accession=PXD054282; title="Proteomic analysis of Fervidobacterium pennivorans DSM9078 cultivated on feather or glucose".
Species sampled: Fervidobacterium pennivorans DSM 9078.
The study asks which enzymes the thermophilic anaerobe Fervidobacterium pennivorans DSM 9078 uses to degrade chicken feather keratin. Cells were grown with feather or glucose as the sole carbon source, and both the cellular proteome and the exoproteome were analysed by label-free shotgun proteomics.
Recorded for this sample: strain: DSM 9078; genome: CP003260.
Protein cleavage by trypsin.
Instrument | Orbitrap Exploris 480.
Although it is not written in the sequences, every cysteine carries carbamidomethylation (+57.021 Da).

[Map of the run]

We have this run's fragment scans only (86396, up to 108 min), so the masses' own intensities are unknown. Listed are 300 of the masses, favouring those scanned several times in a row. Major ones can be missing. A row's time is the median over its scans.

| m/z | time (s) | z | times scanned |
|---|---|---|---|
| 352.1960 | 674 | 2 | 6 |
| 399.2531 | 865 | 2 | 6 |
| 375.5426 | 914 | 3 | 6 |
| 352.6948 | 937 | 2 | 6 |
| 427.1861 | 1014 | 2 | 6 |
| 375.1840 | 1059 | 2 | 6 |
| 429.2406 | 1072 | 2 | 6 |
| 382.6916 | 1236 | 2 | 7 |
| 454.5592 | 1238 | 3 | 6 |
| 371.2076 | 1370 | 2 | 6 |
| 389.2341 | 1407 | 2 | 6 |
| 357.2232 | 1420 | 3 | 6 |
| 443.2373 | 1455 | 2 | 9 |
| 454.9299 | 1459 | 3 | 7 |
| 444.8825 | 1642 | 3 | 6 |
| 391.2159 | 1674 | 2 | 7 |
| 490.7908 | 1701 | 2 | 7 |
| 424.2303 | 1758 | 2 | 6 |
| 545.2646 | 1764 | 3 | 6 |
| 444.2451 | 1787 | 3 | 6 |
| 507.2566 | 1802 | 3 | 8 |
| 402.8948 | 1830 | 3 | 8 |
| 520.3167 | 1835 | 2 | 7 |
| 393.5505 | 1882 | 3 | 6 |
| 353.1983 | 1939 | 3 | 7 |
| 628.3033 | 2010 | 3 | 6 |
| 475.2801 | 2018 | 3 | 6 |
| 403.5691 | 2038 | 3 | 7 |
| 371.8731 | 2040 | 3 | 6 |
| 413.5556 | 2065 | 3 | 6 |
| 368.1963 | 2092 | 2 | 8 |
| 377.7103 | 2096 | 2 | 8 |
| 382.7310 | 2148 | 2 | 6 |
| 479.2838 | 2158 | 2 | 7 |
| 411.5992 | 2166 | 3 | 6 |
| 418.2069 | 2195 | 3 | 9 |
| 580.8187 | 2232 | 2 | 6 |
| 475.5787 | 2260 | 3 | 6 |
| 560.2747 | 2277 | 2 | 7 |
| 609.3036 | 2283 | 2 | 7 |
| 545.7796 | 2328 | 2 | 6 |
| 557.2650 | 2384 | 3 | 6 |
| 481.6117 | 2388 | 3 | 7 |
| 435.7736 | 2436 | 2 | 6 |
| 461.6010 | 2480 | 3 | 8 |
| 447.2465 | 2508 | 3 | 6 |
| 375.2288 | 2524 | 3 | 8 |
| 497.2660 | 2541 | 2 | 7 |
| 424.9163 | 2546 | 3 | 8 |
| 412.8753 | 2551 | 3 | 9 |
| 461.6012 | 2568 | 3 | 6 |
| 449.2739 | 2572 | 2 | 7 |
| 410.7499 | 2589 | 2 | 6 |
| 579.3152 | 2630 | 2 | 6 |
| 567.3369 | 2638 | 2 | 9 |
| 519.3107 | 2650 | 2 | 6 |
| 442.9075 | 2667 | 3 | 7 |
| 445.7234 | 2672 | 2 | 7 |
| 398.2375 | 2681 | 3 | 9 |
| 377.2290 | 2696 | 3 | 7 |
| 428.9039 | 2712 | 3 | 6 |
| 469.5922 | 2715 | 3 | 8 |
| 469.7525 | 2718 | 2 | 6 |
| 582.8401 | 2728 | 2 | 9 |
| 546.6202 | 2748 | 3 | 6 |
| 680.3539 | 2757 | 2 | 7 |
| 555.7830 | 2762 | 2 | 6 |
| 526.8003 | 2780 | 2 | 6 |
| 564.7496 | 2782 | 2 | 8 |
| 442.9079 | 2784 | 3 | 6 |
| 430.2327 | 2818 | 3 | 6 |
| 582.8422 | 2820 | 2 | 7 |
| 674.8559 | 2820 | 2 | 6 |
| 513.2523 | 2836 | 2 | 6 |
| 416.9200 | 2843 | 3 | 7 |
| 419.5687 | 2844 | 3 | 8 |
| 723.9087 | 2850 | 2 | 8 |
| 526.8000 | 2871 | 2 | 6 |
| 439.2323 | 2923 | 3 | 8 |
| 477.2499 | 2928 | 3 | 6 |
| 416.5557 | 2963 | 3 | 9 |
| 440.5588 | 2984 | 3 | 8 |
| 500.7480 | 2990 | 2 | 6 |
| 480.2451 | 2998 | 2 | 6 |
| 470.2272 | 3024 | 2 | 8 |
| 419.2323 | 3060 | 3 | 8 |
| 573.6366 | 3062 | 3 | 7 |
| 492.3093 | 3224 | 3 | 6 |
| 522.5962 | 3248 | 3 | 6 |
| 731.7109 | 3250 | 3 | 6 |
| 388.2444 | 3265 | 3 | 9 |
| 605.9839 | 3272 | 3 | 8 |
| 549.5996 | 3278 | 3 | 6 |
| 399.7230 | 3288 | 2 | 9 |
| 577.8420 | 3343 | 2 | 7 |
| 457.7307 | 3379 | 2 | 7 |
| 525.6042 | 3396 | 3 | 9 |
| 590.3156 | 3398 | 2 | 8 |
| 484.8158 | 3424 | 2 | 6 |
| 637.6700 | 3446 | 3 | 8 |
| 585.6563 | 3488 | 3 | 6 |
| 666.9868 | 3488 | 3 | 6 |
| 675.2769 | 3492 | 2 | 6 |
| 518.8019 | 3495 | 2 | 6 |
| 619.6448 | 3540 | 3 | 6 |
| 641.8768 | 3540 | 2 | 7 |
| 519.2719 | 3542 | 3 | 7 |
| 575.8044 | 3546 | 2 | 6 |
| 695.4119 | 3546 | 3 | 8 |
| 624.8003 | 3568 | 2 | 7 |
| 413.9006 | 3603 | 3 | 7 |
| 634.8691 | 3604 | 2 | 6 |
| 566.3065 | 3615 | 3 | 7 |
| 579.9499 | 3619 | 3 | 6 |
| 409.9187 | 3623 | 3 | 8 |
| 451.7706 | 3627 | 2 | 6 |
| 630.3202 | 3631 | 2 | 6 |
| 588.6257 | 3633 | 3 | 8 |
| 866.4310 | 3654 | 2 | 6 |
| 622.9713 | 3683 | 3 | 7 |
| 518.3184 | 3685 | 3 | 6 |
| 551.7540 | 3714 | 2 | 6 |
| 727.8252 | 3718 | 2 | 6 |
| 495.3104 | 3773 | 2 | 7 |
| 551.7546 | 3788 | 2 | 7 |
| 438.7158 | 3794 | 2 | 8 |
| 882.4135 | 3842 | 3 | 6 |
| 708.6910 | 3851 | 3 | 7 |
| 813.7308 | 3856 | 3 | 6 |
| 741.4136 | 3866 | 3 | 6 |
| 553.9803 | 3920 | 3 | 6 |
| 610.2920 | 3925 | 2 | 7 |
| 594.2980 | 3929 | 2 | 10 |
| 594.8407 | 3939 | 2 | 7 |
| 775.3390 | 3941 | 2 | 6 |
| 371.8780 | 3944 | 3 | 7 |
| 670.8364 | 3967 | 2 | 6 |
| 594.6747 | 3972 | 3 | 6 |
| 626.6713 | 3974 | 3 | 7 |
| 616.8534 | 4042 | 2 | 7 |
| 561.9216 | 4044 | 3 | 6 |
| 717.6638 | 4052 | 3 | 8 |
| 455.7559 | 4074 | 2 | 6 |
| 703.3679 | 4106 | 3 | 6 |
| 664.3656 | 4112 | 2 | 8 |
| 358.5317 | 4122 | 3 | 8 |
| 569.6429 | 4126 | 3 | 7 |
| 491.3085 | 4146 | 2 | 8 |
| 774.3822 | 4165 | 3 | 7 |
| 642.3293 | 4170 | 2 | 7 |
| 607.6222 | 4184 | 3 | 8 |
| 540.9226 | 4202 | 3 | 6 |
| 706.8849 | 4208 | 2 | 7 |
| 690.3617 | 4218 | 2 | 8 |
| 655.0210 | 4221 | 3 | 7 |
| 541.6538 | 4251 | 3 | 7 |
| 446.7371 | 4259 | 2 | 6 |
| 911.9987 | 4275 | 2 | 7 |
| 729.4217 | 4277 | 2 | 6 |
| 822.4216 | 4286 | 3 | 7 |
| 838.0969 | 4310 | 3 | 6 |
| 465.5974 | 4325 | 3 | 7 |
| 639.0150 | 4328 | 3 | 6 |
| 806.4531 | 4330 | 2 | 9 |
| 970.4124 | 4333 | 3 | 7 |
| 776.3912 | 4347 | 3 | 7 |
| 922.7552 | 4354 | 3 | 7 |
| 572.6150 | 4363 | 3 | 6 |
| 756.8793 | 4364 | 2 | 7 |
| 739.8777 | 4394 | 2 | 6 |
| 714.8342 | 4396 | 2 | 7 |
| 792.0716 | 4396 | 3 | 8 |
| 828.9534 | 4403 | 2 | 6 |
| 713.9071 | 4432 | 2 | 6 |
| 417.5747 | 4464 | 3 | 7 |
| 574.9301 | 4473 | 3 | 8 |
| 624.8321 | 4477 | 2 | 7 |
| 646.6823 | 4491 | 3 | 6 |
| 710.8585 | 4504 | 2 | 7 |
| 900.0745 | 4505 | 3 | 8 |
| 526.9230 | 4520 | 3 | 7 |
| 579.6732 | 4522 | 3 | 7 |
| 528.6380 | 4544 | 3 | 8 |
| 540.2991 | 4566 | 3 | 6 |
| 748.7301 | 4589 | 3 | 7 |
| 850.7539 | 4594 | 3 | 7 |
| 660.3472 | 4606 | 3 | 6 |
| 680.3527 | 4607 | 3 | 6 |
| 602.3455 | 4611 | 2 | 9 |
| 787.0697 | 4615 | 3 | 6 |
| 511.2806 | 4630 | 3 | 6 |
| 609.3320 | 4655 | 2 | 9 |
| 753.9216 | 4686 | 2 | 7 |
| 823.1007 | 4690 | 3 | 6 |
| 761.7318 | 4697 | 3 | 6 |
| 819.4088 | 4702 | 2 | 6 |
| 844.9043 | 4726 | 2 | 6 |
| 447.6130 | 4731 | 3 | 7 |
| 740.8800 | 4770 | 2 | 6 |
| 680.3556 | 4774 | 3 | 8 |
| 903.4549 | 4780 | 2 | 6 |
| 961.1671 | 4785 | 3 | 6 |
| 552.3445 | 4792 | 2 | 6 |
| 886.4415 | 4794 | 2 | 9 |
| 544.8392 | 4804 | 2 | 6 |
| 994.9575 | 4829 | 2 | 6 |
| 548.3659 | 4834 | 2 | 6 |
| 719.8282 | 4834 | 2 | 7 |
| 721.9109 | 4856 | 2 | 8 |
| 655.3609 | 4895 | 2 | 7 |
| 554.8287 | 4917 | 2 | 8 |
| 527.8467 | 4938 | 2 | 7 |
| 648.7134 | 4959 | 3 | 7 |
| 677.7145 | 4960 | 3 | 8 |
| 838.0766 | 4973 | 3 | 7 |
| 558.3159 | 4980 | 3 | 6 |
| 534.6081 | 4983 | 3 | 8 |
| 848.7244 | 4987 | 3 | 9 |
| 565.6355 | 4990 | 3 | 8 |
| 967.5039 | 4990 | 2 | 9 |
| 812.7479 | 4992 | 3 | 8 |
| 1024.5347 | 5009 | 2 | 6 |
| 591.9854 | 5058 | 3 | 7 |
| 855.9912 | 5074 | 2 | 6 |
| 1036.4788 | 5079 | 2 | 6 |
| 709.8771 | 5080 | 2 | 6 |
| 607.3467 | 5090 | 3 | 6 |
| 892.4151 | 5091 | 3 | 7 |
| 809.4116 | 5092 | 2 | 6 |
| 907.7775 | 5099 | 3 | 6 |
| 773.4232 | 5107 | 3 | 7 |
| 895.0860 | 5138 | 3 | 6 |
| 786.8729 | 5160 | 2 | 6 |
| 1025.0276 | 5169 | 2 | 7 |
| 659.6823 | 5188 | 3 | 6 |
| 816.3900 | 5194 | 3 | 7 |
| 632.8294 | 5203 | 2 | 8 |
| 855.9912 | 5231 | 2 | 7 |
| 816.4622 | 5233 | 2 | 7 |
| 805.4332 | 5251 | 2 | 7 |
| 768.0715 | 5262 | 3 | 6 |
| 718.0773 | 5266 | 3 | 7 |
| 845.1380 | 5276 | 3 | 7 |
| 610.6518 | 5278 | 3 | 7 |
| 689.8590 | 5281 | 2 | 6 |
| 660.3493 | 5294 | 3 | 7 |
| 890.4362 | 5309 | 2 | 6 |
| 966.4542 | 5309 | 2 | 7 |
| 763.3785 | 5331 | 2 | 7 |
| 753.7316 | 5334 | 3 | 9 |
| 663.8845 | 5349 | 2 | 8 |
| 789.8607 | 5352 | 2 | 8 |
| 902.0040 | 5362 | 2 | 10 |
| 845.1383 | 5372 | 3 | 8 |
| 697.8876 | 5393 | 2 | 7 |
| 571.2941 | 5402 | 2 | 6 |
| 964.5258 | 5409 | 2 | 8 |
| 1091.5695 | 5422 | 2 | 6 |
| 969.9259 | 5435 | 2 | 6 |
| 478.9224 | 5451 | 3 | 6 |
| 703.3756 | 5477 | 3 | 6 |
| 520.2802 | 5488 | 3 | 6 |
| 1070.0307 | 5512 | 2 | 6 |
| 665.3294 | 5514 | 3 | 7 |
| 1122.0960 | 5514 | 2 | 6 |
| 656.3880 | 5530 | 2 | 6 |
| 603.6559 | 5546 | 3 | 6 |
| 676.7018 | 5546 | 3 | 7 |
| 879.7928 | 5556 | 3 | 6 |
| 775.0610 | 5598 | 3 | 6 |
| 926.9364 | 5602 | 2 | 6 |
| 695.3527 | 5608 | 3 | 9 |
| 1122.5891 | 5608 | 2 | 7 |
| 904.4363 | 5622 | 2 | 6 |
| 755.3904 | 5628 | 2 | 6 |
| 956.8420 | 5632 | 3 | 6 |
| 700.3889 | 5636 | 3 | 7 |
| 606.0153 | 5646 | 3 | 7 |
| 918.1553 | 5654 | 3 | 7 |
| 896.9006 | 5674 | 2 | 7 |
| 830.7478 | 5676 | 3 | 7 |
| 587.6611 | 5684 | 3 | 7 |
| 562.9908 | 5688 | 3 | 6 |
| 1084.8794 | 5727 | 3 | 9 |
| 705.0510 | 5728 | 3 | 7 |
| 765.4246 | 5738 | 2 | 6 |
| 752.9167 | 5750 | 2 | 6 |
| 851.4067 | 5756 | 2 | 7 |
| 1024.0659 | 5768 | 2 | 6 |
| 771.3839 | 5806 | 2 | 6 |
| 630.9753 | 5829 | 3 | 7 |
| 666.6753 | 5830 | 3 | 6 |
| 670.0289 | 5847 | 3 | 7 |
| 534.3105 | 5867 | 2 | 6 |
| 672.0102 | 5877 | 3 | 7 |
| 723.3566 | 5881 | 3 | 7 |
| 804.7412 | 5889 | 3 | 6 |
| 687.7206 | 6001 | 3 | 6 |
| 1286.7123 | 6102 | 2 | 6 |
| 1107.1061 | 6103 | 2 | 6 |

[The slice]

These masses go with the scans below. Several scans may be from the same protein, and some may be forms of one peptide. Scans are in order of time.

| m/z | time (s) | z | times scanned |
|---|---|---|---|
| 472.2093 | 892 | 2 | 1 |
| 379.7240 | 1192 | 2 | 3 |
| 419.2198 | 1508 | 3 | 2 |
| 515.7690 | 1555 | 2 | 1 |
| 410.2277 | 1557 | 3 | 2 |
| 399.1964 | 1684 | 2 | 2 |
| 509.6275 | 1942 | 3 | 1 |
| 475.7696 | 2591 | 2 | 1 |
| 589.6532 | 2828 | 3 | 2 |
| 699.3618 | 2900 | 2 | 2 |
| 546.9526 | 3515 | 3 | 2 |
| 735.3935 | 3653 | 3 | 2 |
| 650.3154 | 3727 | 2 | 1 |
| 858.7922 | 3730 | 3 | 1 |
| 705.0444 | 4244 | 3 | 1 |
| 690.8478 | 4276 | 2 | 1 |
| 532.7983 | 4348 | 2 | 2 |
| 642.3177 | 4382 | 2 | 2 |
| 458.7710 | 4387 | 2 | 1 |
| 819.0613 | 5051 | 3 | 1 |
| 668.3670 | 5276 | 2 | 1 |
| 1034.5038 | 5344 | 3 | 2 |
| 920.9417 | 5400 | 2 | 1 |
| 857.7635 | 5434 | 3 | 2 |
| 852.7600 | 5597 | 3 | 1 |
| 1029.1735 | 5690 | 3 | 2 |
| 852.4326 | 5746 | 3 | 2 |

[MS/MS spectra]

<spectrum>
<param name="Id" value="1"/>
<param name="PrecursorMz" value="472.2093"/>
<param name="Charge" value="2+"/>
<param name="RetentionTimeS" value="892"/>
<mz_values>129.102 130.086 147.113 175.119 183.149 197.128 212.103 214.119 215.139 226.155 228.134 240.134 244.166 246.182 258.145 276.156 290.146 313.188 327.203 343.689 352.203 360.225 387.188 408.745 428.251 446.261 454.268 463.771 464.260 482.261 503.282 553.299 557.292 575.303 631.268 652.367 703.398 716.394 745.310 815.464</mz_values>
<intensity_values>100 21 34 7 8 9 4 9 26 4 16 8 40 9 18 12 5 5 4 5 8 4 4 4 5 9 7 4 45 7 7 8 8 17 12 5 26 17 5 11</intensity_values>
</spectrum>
Putative IDs:
1. TPNPEDDR (more likely than not)
Peak identities: y1 (175.119), y2 (290.146), y5 (631.268), y6 (745.310)

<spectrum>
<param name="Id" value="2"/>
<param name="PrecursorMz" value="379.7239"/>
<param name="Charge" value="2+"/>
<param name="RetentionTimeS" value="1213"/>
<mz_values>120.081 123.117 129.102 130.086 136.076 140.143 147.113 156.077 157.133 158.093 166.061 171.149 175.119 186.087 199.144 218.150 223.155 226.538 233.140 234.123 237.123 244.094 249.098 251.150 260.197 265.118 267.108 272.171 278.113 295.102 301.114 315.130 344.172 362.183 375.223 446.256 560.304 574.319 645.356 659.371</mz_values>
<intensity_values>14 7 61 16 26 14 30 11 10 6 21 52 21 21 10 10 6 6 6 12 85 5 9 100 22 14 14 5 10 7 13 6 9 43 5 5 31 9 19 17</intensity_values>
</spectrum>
Putative IDs:
1. VVNADLK (highly likely)
Peak identities: y1-H2O (129.102), y1-NH3 (130.086), y1 (147.113), a2 (171.149), b2 (199.144), y2 (260.197), int. NAD (301.114), y3 (375.223), y4 (446.256), y5 (560.304), y6 (659.371)

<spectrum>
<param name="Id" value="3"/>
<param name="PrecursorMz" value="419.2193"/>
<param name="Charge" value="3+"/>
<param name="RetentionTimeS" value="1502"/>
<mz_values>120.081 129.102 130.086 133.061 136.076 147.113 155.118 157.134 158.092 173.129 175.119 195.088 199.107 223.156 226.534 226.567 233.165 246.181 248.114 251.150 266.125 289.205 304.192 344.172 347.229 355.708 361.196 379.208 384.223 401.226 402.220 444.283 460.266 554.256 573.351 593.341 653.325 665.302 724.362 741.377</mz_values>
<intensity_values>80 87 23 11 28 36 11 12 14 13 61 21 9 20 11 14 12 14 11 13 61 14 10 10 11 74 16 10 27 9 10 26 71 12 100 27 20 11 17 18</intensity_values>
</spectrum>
Putative IDs:
1. IEHNGNFPTVK (highly likely)
Peak identities: imm. F (120.081), y1-H2O (129.102), y1-NH3 (130.086), y1 (147.113), y2 (246.181), y3 (347.229), y4 (444.283), b6 (665.302)

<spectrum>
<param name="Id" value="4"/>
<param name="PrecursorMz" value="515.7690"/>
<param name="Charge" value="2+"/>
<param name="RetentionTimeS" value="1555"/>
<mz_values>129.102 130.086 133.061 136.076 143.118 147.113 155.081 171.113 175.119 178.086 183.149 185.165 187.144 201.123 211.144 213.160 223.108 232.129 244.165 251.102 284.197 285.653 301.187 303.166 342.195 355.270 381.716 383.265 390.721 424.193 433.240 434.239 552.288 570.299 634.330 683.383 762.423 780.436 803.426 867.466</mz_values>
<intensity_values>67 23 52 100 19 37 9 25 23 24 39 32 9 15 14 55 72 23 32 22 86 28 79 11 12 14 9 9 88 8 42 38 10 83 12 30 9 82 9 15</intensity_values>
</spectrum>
Putative IDs:
1. YSPLHGTGAK (almost certain)
Peak identities: y1-H2O (129.102), y1-NH3 (130.086), imm. Y (136.076), y1 (147.113), int. PL-CO (183.149), y2-NH3 (201.123), int. PL (211.144), a2 (223.108), b2 (251.102), y6^2 (285.653), y7^2 (342.195), y8-H2O^2 (381.716), y8^2 (390.721), y5 (433.240), y9^2 (434.239), y6-H2O (552.288), y6 (570.299), y7 (683.383), y8-H2O (762.423), y8 (780.436), y9 (867.466)

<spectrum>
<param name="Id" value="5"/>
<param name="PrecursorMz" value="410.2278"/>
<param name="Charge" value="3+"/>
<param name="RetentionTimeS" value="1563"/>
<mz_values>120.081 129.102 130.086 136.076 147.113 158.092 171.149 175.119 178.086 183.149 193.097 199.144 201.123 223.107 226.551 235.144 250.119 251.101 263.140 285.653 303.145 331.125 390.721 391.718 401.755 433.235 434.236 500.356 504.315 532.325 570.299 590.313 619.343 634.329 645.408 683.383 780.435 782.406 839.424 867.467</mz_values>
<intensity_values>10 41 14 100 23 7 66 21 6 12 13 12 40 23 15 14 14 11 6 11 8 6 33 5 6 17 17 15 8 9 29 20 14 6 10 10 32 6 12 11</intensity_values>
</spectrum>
Relative to scan 4, the neutral mass is about 198.14 Da heavier. Shared peaks include that scan's y1, y6, y6^2, y7, y8, y8^2, y9 and y9^2.
Putative IDs:
1. VVYSPLHGTGAK (almost certain)
Peak identities: y1-H2O (129.102), y1-NH3 (130.086), imm. Y (136.076), y1 (147.113), a2 (171.149), b2 (199.144), y2-NH3 (201.123), int. YS-CO (223.107), int. VY-CO (235.144), int. YS (251.101), int. VY (263.140), y6^2 (285.653), y8^2 (390.721), y9^2 (434.236), y6 (570.299), y7 (683.383), y8 (780.435), y9 (867.467)

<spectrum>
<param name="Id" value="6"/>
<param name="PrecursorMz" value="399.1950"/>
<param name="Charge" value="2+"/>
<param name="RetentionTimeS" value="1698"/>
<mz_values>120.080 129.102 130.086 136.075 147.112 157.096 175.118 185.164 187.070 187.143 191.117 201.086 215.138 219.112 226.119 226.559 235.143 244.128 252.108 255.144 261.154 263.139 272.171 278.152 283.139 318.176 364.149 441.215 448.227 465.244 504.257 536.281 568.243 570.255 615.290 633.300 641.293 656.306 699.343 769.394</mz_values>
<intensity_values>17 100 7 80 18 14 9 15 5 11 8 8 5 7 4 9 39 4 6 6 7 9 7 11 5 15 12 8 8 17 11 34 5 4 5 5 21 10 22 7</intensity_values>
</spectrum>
Putative IDs:
1. GVAEYMK (almost certain)
Peak identities: a2 (129.102), y1-NH3 (130.086), imm. Y (136.075), y1 (147.112), b2 (157.096), int. AE (201.086), y2 (278.152), int. AEY (364.149), y3 (441.215), y4 (570.255), y5 (641.293)
Likely also present: VYAFGNK, charge 2, m/z 399.71; its peaks: y2 (261.154), b2 (263.139), y3 (318.176), y4 (465.244), y5 (536.281), y6 (699.343)

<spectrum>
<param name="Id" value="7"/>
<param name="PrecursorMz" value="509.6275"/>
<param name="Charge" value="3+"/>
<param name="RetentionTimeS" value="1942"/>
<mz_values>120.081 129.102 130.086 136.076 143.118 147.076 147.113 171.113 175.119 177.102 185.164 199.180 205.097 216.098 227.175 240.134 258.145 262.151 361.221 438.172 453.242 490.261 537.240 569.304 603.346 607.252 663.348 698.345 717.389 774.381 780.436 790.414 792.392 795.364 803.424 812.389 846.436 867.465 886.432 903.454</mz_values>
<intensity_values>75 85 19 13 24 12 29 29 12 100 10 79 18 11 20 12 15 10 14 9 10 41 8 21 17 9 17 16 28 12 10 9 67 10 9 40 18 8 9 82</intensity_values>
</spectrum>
Relative to scan 5, the neutral mass is about 298.20 Da heavier. The peaks in common include that scan's y1, y8 and y9.
Putative IDs:
1. GLKVVYSPLHGTGAK (highly likely)
Peak identities: y1-H2O (129.102), y1-NH3 (130.086), imm. Y (136.076), a2 (143.118), y1 (147.113), b2 (171.113), y3-NH3 (258.145), y8 (780.436), y9 (867.465)

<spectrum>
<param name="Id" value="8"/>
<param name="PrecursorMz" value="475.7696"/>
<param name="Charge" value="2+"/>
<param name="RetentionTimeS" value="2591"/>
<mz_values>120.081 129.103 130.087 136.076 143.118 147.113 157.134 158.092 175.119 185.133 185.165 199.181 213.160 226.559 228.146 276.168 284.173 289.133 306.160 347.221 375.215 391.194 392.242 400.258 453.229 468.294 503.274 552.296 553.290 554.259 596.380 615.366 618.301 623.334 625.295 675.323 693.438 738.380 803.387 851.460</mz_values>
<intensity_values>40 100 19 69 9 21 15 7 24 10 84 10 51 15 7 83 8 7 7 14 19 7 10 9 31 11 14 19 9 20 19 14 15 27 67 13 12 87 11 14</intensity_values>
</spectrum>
Putative IDs:
1. VLIAYDTR (almost certain)
Peak identities: imm. Y (136.076), y1-NH3 (158.092), y1 (175.119), a2 (185.165), b2 (213.160), y2 (276.168), y3 (391.194), y4 (554.259), y5 (625.295), y6 (738.380), y7 (851.460)

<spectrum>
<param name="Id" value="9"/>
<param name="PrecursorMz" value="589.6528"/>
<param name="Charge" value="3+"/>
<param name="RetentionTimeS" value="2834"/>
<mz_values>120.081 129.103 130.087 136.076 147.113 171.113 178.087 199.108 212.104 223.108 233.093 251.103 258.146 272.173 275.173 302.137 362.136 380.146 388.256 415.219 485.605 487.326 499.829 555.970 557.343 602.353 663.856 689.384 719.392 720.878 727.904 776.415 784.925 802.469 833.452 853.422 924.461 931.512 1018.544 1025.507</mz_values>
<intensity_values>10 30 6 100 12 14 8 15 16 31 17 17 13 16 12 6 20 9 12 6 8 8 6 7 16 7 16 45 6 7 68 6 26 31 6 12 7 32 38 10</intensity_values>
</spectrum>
Putative IDs:
1. TPNPEDDRALELLRK (highly likely)
Peak identities: y1-H2O (129.103), y1-NH3 (130.087), y1 (147.113), a2 (171.113), b2 (199.108), y12^3 (485.605), y8^2 (499.829), y14^3 (555.970), y9^2 (557.343), y12-NH3^2 (719.392), y12^2 (727.904), y13-NH3^2 (776.415), y13^2 (784.925), y14^2 (833.452)

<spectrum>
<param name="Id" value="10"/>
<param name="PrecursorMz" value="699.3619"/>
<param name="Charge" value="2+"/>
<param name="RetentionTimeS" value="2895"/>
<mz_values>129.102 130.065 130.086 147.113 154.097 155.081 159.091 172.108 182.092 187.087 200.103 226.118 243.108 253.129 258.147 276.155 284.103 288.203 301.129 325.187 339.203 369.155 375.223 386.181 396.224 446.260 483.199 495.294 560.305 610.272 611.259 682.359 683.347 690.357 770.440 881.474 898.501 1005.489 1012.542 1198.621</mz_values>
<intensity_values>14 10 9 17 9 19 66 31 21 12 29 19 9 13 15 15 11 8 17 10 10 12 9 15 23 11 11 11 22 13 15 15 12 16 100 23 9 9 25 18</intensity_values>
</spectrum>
Putative IDs:
1. QAWNQPINAVEK (almost certain)
Peak identities: y1-H2O (129.102), y1-NH3 (130.086), y1 (147.113), imm. W (159.091), a2 (172.108), b2-H2O (182.092), b2 (200.103), int. QP (226.118), int. NQ (243.108), y2-H2O (258.147), y2 (276.155), int. WN (301.129), int. PIN (325.187), int. QPI (339.203), b3-NH3 (369.155), y3 (375.223), b3 (386.181), int. PINA (396.224), y4 (446.260), b4-NH3 (483.199), int. PINAV (495.294), y5 (560.305), b5-H2O (610.272), b5-NH3 (611.259), precursor-H2O^2 (690.357), y7 (770.440), y8-NH3 (881.474), y8 (898.501), b9-H2O (1005.489), y9 (1012.542), y10 (1198.621)

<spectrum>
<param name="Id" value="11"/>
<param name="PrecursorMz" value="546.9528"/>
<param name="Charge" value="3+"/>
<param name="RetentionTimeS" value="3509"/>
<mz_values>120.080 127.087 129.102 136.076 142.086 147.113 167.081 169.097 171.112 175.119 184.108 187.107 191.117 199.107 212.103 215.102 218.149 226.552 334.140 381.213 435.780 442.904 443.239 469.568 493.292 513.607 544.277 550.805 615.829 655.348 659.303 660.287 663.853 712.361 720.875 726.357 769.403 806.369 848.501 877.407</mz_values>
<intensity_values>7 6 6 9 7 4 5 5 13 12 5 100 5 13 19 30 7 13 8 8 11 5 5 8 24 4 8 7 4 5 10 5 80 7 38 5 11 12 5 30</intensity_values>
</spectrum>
Relative to scan 9, this peptide measures about 128.10 Da lighter. Recurring here: that scan's b2. Shifted by that mass, divided by the ion's charge: scan 9's y8^2 to 435.780 (y7^2 here), y9^2 to 493.292 (y8^2 here), y12^2 to 663.853 (y11^2 here), y12^3 to 442.904 (y11^3 here), y13^2 to 720.875 (y12^2 here).
Putative IDs:
1. TPNPEDDRALELLR (almost certain)
Peak identities: a2 (171.112), y1 (175.119), b2 (199.107), y7^2 (435.780), y11^3 (442.904), y11^3 iso1 (443.239), y8^2 (493.292), y9^2 (550.805), y11^2 (663.853), y12-NH3^2 (712.361), y12^2 (720.875), y13^2 (769.403)
Likely also present: DVAFDYYAK, charge 2, m/z 546.26; its peaks: y1 (147.113), b2 (215.102), y2 (218.149), y3 (381.213), y4 (544.277), y5 (659.303), y6 (806.369), y7 (877.407)

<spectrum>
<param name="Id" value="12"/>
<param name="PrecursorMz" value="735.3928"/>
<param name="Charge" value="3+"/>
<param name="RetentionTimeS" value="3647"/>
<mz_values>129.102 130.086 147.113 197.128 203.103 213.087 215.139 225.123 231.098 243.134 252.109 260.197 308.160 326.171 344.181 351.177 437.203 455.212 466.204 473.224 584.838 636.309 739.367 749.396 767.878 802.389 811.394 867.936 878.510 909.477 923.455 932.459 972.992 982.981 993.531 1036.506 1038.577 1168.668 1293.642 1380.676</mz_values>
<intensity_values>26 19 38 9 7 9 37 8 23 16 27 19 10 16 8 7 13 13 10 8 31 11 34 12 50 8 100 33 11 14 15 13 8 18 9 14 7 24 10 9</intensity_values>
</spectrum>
Putative IDs:
1. HNVDLGLATDPDADRVGVVIK (highly likely)
Peak identities: y1-H2O (129.102), y1-NH3 (130.086), y1 (147.113), b2 (252.109), y2 (260.197), b3 (351.177), b4 (466.204), y11^2 (584.838), b6 (636.309), b7 (749.396), b18^2 (923.455), b19^2 (972.992), b10 (1036.506), y11 (1168.668)
Likely also present: ELTEISGPSGNEDAVREYIK, charge 3, m/z 736.37; its peaks: b2 (243.134), b3 (344.181), b4 (473.224), y7 (878.510), y8 (993.531), y11 (1293.642), y12 (1380.676)

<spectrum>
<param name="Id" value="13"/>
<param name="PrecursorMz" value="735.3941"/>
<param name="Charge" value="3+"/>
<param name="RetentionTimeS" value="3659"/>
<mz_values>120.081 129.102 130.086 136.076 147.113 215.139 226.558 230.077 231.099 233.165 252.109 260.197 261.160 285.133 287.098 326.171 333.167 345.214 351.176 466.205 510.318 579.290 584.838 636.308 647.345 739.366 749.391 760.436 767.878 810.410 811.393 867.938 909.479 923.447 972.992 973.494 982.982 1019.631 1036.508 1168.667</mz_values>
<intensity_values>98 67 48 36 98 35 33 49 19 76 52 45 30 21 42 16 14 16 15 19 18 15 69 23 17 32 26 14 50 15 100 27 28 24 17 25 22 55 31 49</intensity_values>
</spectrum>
The same precursor as scan 12 and at about the same time. Shared peaks include that scan's b6, b7, b10, b19^2, y1, y2, y11 and y11^2.
Putative IDs:
1. HNVDLGLATDPDADRVGVVIK (almost certain)
Peak identities: y1-H2O (129.102), y1-NH3 (130.086), y1 (147.113), b2 (252.109), y2 (260.197), b3-H2O (333.167), b3 (351.176), b4 (466.205), b5 (579.290), y11^2 (584.838), b6 (636.308), b7 (749.391), b19^2 (972.992), b19^2 iso1 (973.494), b10 (1036.508), y11 (1168.667)

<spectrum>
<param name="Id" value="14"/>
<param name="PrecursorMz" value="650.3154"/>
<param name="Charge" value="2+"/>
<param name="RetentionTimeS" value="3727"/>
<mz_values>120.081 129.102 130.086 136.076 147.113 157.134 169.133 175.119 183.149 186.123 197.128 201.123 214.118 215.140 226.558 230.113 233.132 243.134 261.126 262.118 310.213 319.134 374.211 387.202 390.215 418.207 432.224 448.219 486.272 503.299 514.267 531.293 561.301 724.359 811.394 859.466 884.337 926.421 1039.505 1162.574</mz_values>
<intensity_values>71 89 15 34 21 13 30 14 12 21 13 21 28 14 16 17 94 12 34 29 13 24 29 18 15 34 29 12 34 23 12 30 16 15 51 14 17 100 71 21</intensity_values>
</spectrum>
Putative IDs:
1. M(ox)LIDSYLESGR (almost certain)
Peak identities: imm. Y (136.076), y1 (175.119), b2-CH4SO (197.128), int. LE-CO (215.140), a2 (233.132), int. LE (243.134), b2 (261.126), b3-CH4SO (310.213), b3 (374.211), y4 (448.219), y5 (561.301), y6 (724.359), y7 (811.394), y8 (926.421), y9 (1039.505)

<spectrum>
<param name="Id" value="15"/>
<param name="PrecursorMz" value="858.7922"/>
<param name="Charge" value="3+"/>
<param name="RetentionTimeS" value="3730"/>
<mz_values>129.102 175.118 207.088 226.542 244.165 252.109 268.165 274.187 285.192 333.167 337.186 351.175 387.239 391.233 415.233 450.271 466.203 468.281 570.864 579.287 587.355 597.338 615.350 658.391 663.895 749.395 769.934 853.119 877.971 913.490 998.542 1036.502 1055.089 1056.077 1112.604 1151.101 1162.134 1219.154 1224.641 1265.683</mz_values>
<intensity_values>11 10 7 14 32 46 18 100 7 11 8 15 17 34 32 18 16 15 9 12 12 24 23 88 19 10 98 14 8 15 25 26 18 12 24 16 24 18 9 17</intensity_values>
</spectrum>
Relative to scan 13, the neutral mass is about 370.19 Da heavier. Recurring here: scan 13's b2, b3, b4, b5, b7 and b10. Shifted by that mass, divided by the ion's charge: scan 13's y11^2 to 769.934 (y14^2 here).
Putative IDs:
1. HNVDLGLATDPDADRVGVVIKDVR (almost certain)
Peak identities: y1 (175.118), b2 (252.109), y2 (274.187), b3-H2O (333.167), b3 (351.175), b4 (466.203), y10^2 (570.864), b5 (579.287), y12^2 (663.895), b7 (749.395), y14^2 (769.934), precursor-NH3^3 (853.119), y16^2 (877.971), y17^2 (913.490), y19^2 (998.542), b10 (1036.502), y20^2 (1055.089), y21^2 (1112.604), b22^2 (1151.101), y22^2 (1162.134), y23^2 (1219.154)

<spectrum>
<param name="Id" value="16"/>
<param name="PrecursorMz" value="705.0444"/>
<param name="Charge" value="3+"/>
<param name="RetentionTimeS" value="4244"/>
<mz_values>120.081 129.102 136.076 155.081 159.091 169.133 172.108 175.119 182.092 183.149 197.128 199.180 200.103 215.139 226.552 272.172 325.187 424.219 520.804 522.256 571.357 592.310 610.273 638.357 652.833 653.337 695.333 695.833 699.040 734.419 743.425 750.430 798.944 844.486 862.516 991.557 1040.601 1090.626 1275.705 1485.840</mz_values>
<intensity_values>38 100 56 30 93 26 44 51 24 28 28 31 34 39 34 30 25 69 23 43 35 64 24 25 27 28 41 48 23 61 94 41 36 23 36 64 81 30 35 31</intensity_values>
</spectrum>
Compared with scan 10, the neutral mass is about 715.40 Da heavier. Shared peaks include that scan's b2. Shifted by that mass: scan 10's y1 to 862.516 (y7 here), y2 to 991.557 (y8 here), y3 to 1090.626 (y9 here), y5 to 1275.705 (y11 here), y7 to 1485.840 (y13 here).
Putative IDs:
1. QAWNQPINAVEKYTVVPR (almost certain)
Peak identities: imm. Y (136.076), imm. W (159.091), int. VP-CO (169.133), a2 (172.108), y1 (175.119), b2-H2O (182.092), int. VP (197.128), b2 (200.103), y2 (272.172), int. PIN (325.187), int. EKYT (522.256), y5 (571.357), b5-H2O (610.273), y11^2 (638.357), precursor-H2O^3 (699.040), y6 (734.419), y13^2 (743.425), y14-NH3^2 (798.944), y7 (862.516), y8 (991.557), y9 (1090.626), y11 (1275.705), y13 (1485.840)

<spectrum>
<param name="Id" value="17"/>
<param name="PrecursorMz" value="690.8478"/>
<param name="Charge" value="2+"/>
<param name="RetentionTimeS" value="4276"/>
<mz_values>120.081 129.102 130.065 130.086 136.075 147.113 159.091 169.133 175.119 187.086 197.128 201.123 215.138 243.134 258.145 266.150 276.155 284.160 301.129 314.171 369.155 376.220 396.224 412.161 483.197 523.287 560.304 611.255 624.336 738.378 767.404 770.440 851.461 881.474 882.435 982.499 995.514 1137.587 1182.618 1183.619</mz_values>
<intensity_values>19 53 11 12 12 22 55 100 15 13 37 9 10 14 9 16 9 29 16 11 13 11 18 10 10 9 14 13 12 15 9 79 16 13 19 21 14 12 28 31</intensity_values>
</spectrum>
Against scan 10, this peptide measures about 17.03 Da lighter. The peaks in common include scan 10's y1, y2, y5 and y7. Moved by the same mass: scan 10's b3 to 369.155.
Putative IDs:
1. (pyro)-QAWNQPINAVEK (almost certain)
Peak identities: y1-H2O (129.102), y1-NH3 (130.086), y1 (147.113), imm. W (159.091), y2-H2O (258.145), y2 (276.155), b3 (369.155), int. PINA (396.224), b4 (483.197), y5 (560.304), b5 (611.255), int. PINAVE (624.336), y7 (770.440), y8-NH3 (881.474), y9-NH3 (995.514)
Likely also present: IEAAIDFVTSTGR, charge 2, m/z 690.36; its peaks: y1 (175.119), b2 (243.134), b3 (314.171), y7 (767.404), y8 (882.435), y11 (1137.587)

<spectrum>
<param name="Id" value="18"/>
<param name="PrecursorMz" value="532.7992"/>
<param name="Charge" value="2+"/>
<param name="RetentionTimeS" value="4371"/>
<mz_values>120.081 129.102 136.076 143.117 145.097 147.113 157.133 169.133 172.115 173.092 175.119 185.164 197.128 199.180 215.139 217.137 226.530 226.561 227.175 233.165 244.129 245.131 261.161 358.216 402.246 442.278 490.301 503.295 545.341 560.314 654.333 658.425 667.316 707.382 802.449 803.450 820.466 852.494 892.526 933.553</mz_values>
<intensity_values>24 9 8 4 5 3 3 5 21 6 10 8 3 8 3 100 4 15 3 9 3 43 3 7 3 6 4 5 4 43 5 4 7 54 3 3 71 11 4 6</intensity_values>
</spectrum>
Putative IDs:
1. MILFGTGGIR (almost certain)
Peak identities: imm. F (120.081), y1 (175.119), int. IL-CO (199.180), a2 (217.137), int. IL (227.175), int. LF-CO (233.165), b2 (245.131), int. LF (261.161), b3 (358.216), y4 (402.246), y5 (503.295), y6 (560.314), y7 (707.382), y8-H2O (802.449), y8-NH3 (803.450), y8 (820.466), y9 (933.553)

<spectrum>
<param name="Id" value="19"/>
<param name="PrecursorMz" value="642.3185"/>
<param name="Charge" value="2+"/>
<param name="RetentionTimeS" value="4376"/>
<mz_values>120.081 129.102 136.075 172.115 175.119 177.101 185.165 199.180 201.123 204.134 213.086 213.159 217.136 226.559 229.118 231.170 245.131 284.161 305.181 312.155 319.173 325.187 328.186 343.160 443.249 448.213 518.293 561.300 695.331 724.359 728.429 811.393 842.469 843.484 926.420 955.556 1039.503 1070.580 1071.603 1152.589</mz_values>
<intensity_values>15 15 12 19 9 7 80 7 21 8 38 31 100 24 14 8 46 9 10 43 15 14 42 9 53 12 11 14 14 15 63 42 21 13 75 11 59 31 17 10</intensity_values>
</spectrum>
Relative to scan 14, this peptide measures about 15.99 Da lighter. The peaks in common include scan 14's y1, y4, y5, y6, y7, y8 and y9. Shifted by that mass: scan 14's b2 to 245.131.
Putative IDs:
1. MLIDSYLESGR (almost certain)
Peak identities: imm. Y (136.075), y1 (175.119), a2 (217.136), b2 (245.131), y3 (319.173), y4 (448.213), y5 (561.300), y6 (724.359), y7 (811.393), y8 (926.420), y9 (1039.503), y10 (1152.589)

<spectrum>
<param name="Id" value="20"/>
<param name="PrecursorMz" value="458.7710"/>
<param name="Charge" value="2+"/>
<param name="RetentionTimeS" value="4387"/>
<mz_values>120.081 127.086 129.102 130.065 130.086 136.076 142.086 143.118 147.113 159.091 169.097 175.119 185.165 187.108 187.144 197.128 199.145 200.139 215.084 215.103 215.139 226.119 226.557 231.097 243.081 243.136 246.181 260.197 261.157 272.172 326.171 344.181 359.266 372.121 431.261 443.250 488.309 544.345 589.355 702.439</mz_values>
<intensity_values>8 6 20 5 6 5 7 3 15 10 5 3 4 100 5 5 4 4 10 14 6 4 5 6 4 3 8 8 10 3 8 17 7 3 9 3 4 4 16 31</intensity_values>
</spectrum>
Putative IDs:
1. DVLTELVK (almost certain)
Peak identities: y1-H2O (129.102), y1-NH3 (130.086), y1 (147.113), a2 (187.108), int. LT-CO (187.144), int. LT-H2O (197.128), b2 (215.103), int. LT (215.139), int. TE (231.097), int. EL (243.136), y2 (246.181), int. LTE-H2O (326.171), int. LTE (344.181), y3 (359.266), int. VLTE (443.250), y4 (488.309), y5 (589.355), y6 (702.439)

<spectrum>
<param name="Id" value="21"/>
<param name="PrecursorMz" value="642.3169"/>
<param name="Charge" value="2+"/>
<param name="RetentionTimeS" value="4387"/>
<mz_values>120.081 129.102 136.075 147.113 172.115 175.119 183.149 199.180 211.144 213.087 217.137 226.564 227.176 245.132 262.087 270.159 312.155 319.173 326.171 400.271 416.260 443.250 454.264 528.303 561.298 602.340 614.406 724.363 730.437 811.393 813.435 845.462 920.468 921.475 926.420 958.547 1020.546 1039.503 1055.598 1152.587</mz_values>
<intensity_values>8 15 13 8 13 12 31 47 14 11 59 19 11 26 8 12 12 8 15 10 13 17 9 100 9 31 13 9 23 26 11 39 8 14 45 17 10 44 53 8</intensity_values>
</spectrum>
Same precursor as scan 19 and at about the same time. The peaks in common include scan 19's y1, y3, y5, y6, y7, y8, y9 and y10.
Putative IDs:
1. MLIDSYLESGR (almost certain)
Peak identities: imm. Y (136.075), y1 (175.119), a2 (217.137), b2 (245.132), y3 (319.173), y5 (561.298), y6 (724.363), y7 (811.393), y8 (926.420), y9 (1039.503), y10 (1152.587)

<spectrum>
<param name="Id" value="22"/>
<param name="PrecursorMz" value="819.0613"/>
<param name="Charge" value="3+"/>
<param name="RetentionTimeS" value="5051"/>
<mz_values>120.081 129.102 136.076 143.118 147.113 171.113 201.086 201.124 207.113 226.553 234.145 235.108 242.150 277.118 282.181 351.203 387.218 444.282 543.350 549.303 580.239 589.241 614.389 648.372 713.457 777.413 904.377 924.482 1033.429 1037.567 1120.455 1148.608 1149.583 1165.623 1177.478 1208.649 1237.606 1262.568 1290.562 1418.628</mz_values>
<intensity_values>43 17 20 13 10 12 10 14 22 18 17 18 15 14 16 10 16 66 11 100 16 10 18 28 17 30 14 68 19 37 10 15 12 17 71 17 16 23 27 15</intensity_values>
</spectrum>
Putative IDs:
1. MVRPMCEESGIQLFEVPTGFK (almost certain)
Peak identities: imm. F (120.081), y1-H2O (129.102), int. GI-CO (143.118), y1 (147.113), int. GI (171.113), int. IQ (242.150), int. FE (277.118), y3 (351.203), b3 (387.218), y5 (549.303), b10-H2O^2 (580.239), b10^2 (589.241), y6 (648.372), y7 (777.413), b7 (904.377), y8 (924.482), b8 (1033.429), y9 (1037.567), b9 (1120.455), y10-NH3 (1148.608), y10 (1165.623), b10 (1177.478), a11 (1262.568), b11 (1290.562), b12 (1418.628)

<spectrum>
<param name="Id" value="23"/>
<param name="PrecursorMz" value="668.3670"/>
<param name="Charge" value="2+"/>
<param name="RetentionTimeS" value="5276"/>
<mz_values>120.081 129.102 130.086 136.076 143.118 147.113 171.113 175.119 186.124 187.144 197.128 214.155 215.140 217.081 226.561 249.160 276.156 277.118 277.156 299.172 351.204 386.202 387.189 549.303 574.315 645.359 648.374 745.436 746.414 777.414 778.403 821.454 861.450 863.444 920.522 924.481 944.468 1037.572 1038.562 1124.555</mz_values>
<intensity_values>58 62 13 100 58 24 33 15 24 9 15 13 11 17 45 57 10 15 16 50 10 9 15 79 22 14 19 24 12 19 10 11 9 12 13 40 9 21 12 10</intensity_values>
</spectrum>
Against scan 22, this peptide measures about 1119.44 Da lighter. The peaks in common include scan 22's y1, y3, y5, y6, y7, y8 and y9.
Putative IDs:
1. GIQLFEVPTGFK (almost certain)
Peak identities: imm. F (120.081), y1-H2O (129.102), y1-NH3 (130.086), a2 (143.118), y1 (147.113), b2 (171.113), int. VP (197.128), int. FE (277.118), y2-NH3 (277.156), b3 (299.172), y3 (351.204), y5 (549.303), y10-H2O^2 (574.315), y6 (648.374), y7 (777.414), y8 (924.481), y9 (1037.572)

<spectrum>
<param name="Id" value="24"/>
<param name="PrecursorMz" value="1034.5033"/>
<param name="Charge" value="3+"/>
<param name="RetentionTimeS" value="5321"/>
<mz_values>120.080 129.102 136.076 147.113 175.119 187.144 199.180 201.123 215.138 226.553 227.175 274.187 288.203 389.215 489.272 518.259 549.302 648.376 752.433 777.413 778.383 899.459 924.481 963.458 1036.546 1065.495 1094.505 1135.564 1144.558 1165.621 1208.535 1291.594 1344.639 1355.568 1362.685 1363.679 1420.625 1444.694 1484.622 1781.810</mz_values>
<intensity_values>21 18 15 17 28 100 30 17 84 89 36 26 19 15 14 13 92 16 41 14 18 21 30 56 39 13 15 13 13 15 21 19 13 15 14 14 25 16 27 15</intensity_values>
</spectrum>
Compared with scan 22, the neutral mass is about 646.33 Da heavier. Shared peaks include that scan's y1, y5, y6, y7, y8 and y10.
Putative IDs:
1. TIVTTDM(ox)VRPMCEESGIQLFEVPTGFK (about even)
2. TIVTTDMVRPM(ox)CEESGIQLFEVPTGFK (about even)
Same sequence; the site is what is uncertain.
Peak identities (best match): imm. F (120.080), y1-H2O (129.102), y1 (147.113), a2 (187.144), b2 (215.138), int. QLF (389.215), int. LFEV (489.272), int. QLFE (518.259), y5 (549.302), y6 (648.376), y7 (777.413), y8 (924.481), y10 (1165.621)

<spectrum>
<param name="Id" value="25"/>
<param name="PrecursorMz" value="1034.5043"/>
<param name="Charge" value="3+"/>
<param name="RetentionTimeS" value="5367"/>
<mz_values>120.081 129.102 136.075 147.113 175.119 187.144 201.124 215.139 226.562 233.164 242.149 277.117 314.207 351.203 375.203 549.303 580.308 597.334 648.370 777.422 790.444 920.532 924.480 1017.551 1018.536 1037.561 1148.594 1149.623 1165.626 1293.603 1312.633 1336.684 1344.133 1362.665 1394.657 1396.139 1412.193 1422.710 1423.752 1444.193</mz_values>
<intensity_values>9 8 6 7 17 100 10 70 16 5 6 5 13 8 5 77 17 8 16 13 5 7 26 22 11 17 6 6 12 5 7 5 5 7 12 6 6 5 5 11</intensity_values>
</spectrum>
Relative to scan 22, this peptide measures about 646.33 Da heavier. Recurring here: that scan's y1, y3, y5, y6, y7, y8, y9 and y10.
Putative IDs:
1. TIVTTDMVRPM(ox)CEESGIQLFEVPTGFK (highly likely)
2. TIVTTDM(ox)VRPMCEESGIQLFEVPTGFK (less likely)
Same sequence; the site is what is uncertain.
Peak identities (best match): imm. F (120.081), y1-H2O (129.102), y1 (147.113), a2 (187.144), int. VT (201.124), b2 (215.139), int. IQ (242.149), int. FE (277.117), b3 (314.207), y3 (351.203), y5 (549.303), y6 (648.370), y7 (777.422), y8 (924.480), b9 (1017.551), y9 (1037.561), y10-NH3 (1148.594), y10 (1165.626), y22^2 (1293.603), y23^2 (1344.133), y24^2 (1394.657), b25-NH3^2 (1396.139), y25-CH4SO^2 (1412.193), y25^2 (1444.193)

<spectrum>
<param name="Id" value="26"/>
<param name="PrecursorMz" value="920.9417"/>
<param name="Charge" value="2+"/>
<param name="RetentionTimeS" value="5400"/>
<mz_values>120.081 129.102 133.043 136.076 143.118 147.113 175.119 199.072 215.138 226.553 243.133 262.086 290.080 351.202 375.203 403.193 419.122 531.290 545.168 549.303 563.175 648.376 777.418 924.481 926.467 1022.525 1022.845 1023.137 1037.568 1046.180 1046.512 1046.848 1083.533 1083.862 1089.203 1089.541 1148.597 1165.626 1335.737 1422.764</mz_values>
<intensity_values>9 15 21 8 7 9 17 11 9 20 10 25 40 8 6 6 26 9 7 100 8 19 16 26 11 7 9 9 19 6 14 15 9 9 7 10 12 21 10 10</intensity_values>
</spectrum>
Relative to scan 23, the neutral mass is about 505.15 Da heavier. The peaks in common include scan 23's y1, y3, y5, y6, y7, y8 and y9.
Putative IDs:
1. CEESGIQLFEVPTGFK (almost certain)
Peak identities: imm. F (120.081), y1-H2O (129.102), a1 (133.043), y1 (147.113), a2 (262.086), b2 (290.080), y3 (351.202), b3 (419.122), y5-H2O (531.290), b5-H2O (545.168), y5 (549.303), b5 (563.175), y6 (648.376), y7 (777.418), y8 (924.481), y9 (1037.568), y10-NH3 (1148.597), y10 (1165.626), y12 (1335.737), y13 (1422.764)

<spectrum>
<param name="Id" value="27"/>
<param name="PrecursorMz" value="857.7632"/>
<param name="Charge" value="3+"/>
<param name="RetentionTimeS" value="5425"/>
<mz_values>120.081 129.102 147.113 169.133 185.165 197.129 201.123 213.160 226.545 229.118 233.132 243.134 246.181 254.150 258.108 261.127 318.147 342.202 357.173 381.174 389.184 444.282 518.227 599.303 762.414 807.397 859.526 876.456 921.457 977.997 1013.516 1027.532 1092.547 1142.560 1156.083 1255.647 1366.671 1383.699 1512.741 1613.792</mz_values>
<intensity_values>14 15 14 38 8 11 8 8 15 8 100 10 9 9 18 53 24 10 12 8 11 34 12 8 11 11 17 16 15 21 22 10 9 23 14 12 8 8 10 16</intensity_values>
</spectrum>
Relative to scan 3, this peptide measures about 1315.63 Da heavier. The peaks in common include scan 3's y1, y2 and y4.
Putative IDs:
1. M(ox)LGAEVIEVTEQIEHNGNFPTVK (almost certain)
Peak identities: imm. F (120.081), y1-H2O (129.102), y1 (147.113), int. VI-CO (185.165), b2-CH4SO (197.129), int. VT (201.123), int. VI (213.160), int. EV (229.118), a2 (233.132), int. IE (243.134), y2 (246.181), b3-CH4SO (254.150), int. EQ (258.108), b2 (261.127), b3 (318.147), int. EVI (342.202), b4 (389.184), y4 (444.282), b5 (518.227), y7 (762.414), y14^2 (807.397), y8 (876.456), y16^2 (921.457), y17^2 (977.997), y9 (1013.516), y18^2 (1027.532), y10 (1142.560), y21^2 (1156.083), y11 (1255.647), y12-NH3 (1366.671), y12 (1383.699), y13 (1512.741), y14 (1613.792)

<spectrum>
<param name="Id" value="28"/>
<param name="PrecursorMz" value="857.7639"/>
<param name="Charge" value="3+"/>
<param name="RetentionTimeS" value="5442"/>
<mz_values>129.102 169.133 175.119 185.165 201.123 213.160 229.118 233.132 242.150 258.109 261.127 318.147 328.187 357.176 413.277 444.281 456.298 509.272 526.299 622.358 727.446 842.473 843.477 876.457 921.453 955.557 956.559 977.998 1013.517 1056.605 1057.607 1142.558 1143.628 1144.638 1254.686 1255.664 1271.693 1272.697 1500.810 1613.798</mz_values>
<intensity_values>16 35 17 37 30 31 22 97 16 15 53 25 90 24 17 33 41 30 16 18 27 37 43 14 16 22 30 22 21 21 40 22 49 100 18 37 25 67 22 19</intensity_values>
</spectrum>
Same precursor as scan 27 and at about the same time. The peaks in common include scan 27's b3, y4, y8, y9, y10, y14, y16^2 and y17^2.
Putative IDs:
1. M(ox)LGAEVIEVTEQIEHNGNFPTVK (highly likely)
Peak identities: y1-H2O (129.102), a2 (233.132), int. LGA (242.150), int. GAE (258.109), b2 (261.127), b3 (318.147), int. GAEV (357.176), y4 (444.281), y8 (876.457), y16^2 (921.453), y17^2 (977.998), y9 (1013.517), y10 (1142.558), y14 (1613.798)

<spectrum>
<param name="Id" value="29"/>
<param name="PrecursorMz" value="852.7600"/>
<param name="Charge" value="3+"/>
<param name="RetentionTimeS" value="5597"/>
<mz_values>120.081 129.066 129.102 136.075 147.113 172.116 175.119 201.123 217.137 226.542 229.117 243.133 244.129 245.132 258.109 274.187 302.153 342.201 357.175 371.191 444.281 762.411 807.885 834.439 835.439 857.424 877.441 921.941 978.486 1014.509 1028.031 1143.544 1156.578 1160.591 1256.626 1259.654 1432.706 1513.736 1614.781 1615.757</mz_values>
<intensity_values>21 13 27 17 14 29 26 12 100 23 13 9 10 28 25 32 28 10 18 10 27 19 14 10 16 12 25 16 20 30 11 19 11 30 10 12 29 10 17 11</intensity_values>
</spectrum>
Against scan 27, the neutral mass is about 15.01 Da lighter. Shared peaks include that scan's y1, y4 and y7.
Putative IDs:
1. MLGAEVIEVTEQIEHN(deam)GNFPTVK (almost certain)
Peak identities: imm. F (120.081), int. GA (129.066), y1-H2O (129.102), y1 (147.113), int. VT (201.123), a2 (217.137), int. EV (229.117), int. IE (243.133), b2 (245.132), int. EQ (258.109), b3 (302.153), int. EVI (342.201), int. GAEV (357.175), int. EQI (371.191), y4 (444.281), y7 (762.411), y14^2 (807.885), y15^2 (857.424), y8 (877.441), y16^2 (921.941), y17^2 (978.486), y9 (1014.509), y18^2 (1028.031), y10 (1143.544), y21^2 (1156.578), y11 (1256.626), y13 (1513.736), y14 (1614.781)

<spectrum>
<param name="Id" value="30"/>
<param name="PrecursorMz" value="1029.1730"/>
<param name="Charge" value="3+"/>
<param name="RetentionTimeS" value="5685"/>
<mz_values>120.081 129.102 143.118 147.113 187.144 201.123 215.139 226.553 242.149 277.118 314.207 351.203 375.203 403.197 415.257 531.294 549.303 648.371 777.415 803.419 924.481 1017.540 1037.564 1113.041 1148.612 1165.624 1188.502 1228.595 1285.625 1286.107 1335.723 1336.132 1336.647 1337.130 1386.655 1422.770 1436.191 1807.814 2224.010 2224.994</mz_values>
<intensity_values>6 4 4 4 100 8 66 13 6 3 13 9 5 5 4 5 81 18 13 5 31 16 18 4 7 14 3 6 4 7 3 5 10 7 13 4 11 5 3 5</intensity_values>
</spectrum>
Against scan 25, the neutral mass is about 15.99 Da lighter. The peaks in common include that scan's y1, y3, y5, y6, y7, y8, y9 and y10. Moved by the same mass, divided by the ion's charge: scan 25's y23^2 to 1336.132, y24^2 to 1386.655, y25^2 to 1436.191.
Putative IDs:
1. TIVTTDMVRPMCEESGIQLFEVPTGFK (almost certain)
Peak identities: imm. F (120.081), y1-H2O (129.102), y1 (147.113), a2 (187.144), int. VT (201.123), b2 (215.139), int. IQ (242.149), int. FE (277.118), b3 (314.207), y3 (351.203), int. PTGF (403.197), b4 (415.257), y5-H2O (531.294), y5 (549.303), y6 (648.371), y7 (777.415), y8 (924.481), b9 (1017.540), y9 (1037.564), y19^2 (1113.041), y10 (1165.624), y12 (1335.723), y23^2 (1336.132), y24^2 (1386.655), y13 (1422.770), y25^2 (1436.191), b16 (1807.814)

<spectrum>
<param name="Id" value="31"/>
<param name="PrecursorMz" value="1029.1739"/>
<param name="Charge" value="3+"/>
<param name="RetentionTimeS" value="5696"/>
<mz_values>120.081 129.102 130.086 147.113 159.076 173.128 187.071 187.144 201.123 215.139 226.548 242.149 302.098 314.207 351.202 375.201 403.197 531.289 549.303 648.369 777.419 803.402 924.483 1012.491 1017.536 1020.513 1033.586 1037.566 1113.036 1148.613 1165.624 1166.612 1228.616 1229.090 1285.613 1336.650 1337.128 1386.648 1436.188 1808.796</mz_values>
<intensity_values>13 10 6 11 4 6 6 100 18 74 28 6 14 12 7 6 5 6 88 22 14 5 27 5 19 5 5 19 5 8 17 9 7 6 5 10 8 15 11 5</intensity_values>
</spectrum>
The same precursor as scan 30 and at about the same time. The peaks in common include that scan's y6, y7, y8, y9, y10, y19^2, y24^2 and y25^2.
Putative IDs:
1. TIVTTDMVRPMCEESGIQLFEVPTGFK (almost certain)
Peak identities: imm. F (120.081), y1-H2O (129.102), y1-NH3 (130.086), y1 (147.113), int. TG (159.076), int. VT-CO (173.128), a2 (187.144), int. VT (201.123), b2 (215.139), int. IQ (242.149), b3 (314.207), y3 (351.202), int. PTGF (403.197), y5-H2O (531.289), y5 (549.303), y6 (648.369), y7 (777.419), y8 (924.483), b9 (1017.536), y9 (1037.566), y19^2 (1113.036), y10 (1165.624), b11-NH3 (1228.616), y22^2 (1285.613), y24^2 (1386.648), y25^2 (1436.188)

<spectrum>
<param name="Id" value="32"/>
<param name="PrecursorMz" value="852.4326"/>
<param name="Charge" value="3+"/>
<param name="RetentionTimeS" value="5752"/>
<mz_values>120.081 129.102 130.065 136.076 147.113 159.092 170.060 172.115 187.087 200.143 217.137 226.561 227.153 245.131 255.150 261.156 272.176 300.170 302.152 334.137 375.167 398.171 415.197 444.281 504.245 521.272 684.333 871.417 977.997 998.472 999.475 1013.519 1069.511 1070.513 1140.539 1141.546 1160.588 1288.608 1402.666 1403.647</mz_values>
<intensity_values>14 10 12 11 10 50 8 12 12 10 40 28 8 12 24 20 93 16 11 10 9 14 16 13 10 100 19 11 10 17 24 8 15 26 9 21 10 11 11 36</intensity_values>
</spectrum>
Against scan 29, the neutral mass is about 0.98 Da lighter. Shared peaks include that scan's b2, b3, y1 and y4. Shifted by that mass, divided by the ion's charge: that scan's y9 to 1013.519, y17^2 to 977.997.
Putative IDs:
1. MLGAEVIEVTEQIEHNGNFPTVK (highly likely)
Peak identities: imm. F (120.081), y1-H2O (129.102), y1 (147.113), a2 (217.137), b2 (245.131), b3 (302.152), y4 (444.281), y17^2 (977.997), y9 (1013.519)
Likely also present: WIDFAAGAWYPYNK, charge 2, m/z 851.41; its peaks: y2 (261.156), b2 (300.170), b3 (415.197), y4 (521.272), y5 (684.333), y8 (998.472), y9 (1069.511)

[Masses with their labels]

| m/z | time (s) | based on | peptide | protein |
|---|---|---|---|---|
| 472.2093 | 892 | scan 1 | TPNPEDDR (uncertain) | Phosphomannomutase (H9UA64), if the peptide is right |
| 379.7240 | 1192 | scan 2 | VVNADLK | Phosphomannomutase (H9UA64) |
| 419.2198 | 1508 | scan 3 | IEHNGNFPTVK | Phosphomannomutase (H9UA64) |
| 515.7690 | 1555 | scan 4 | YSPLHGTGAK | Phosphomannomutase (H9UA64) |
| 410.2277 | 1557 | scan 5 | VVYSPLHGTGAK | Phosphomannomutase (H9UA64) |
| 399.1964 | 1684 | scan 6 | GVAEYMK | Phosphomannomutase (H9UA64) |
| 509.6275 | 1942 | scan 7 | GLKVVYSPLHGTGAK | Phosphomannomutase (H9UA64) |
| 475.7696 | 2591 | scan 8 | VLIAYDTR | Phosphomannomutase (H9UA64) |
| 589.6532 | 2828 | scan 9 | TPNPEDDRALELLRK | Phosphomannomutase (H9UA64) |
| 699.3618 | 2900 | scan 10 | QAWNQPINAVEK | Phosphomannomutase (H9UA64) |
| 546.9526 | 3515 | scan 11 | TPNPEDDRALELLR | Phosphomannomutase (H9UA64) |
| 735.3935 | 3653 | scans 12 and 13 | HNVDLGLATDPDADRVGVVIK | Phosphomannomutase (H9UA64) |
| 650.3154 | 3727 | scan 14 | M(ox)LIDSYLESGR | Phosphomannomutase (H9UA64) |
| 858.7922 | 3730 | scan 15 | HNVDLGLATDPDADRVGVVIKDVR | Phosphomannomutase (H9UA64) |
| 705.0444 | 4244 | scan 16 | QAWNQPINAVEKYTVVPR | Phosphomannomutase (H9UA64) |
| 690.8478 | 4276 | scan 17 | (pyro)-QAWNQPINAVEK | Phosphomannomutase (H9UA64) |
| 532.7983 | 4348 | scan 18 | MILFGTGGIR | Phosphomannomutase (H9UA64) |
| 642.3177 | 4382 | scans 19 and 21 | MLIDSYLESGR | Phosphomannomutase (H9UA64) |
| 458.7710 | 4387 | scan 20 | DVLTELVK | Phosphomannomutase (H9UA64) |
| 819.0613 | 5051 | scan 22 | MVRPMCEESGIQLFEVPTGFK | Phosphomannomutase (H9UA64) |
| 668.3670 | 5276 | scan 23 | GIQLFEVPTGFK | Phosphomannomutase (H9UA64) |
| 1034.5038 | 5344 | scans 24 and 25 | TIVTTDMVRPM(ox)CEESGIQLFEVPTGFK (site uncertain) | Phosphomannomutase (H9UA64) |
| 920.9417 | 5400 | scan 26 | CEESGIQLFEVPTGFK | Phosphomannomutase (H9UA64) |
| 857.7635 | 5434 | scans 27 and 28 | M(ox)LGAEVIEVTEQIEHNGNFPTVK | Phosphomannomutase (H9UA64) |
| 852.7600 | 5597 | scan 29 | MLGAEVIEVTEQIEHN(deam)GNFPTVK | Phosphomannomutase (H9UA64) |
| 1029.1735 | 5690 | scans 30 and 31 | TIVTTDMVRPMCEESGIQLFEVPTGFK | Phosphomannomutase (H9UA64) |
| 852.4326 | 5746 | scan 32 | MLGAEVIEVTEQIEHNGNFPTVK | Phosphomannomutase (H9UA64) |

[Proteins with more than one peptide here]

- Scans 2, 3, 4, 5, 6, 7, 8, 9, 10, 11, 12, 13, 14, 15, 16, 17, 18, 19, 20, 21, 22, 23, 24, 25, 26, 27, 28, 29, 30, 31 and 32: 21 peptides of Phosphomannomutase (Ferpe_0261, H9UA64). These scans cover residues 1-10, 29-35, 42-49, 125-150, 163-184, 192-229, 234-257, 270-280 and 288-314 of its 483 residues. Scan 1 may belong here too.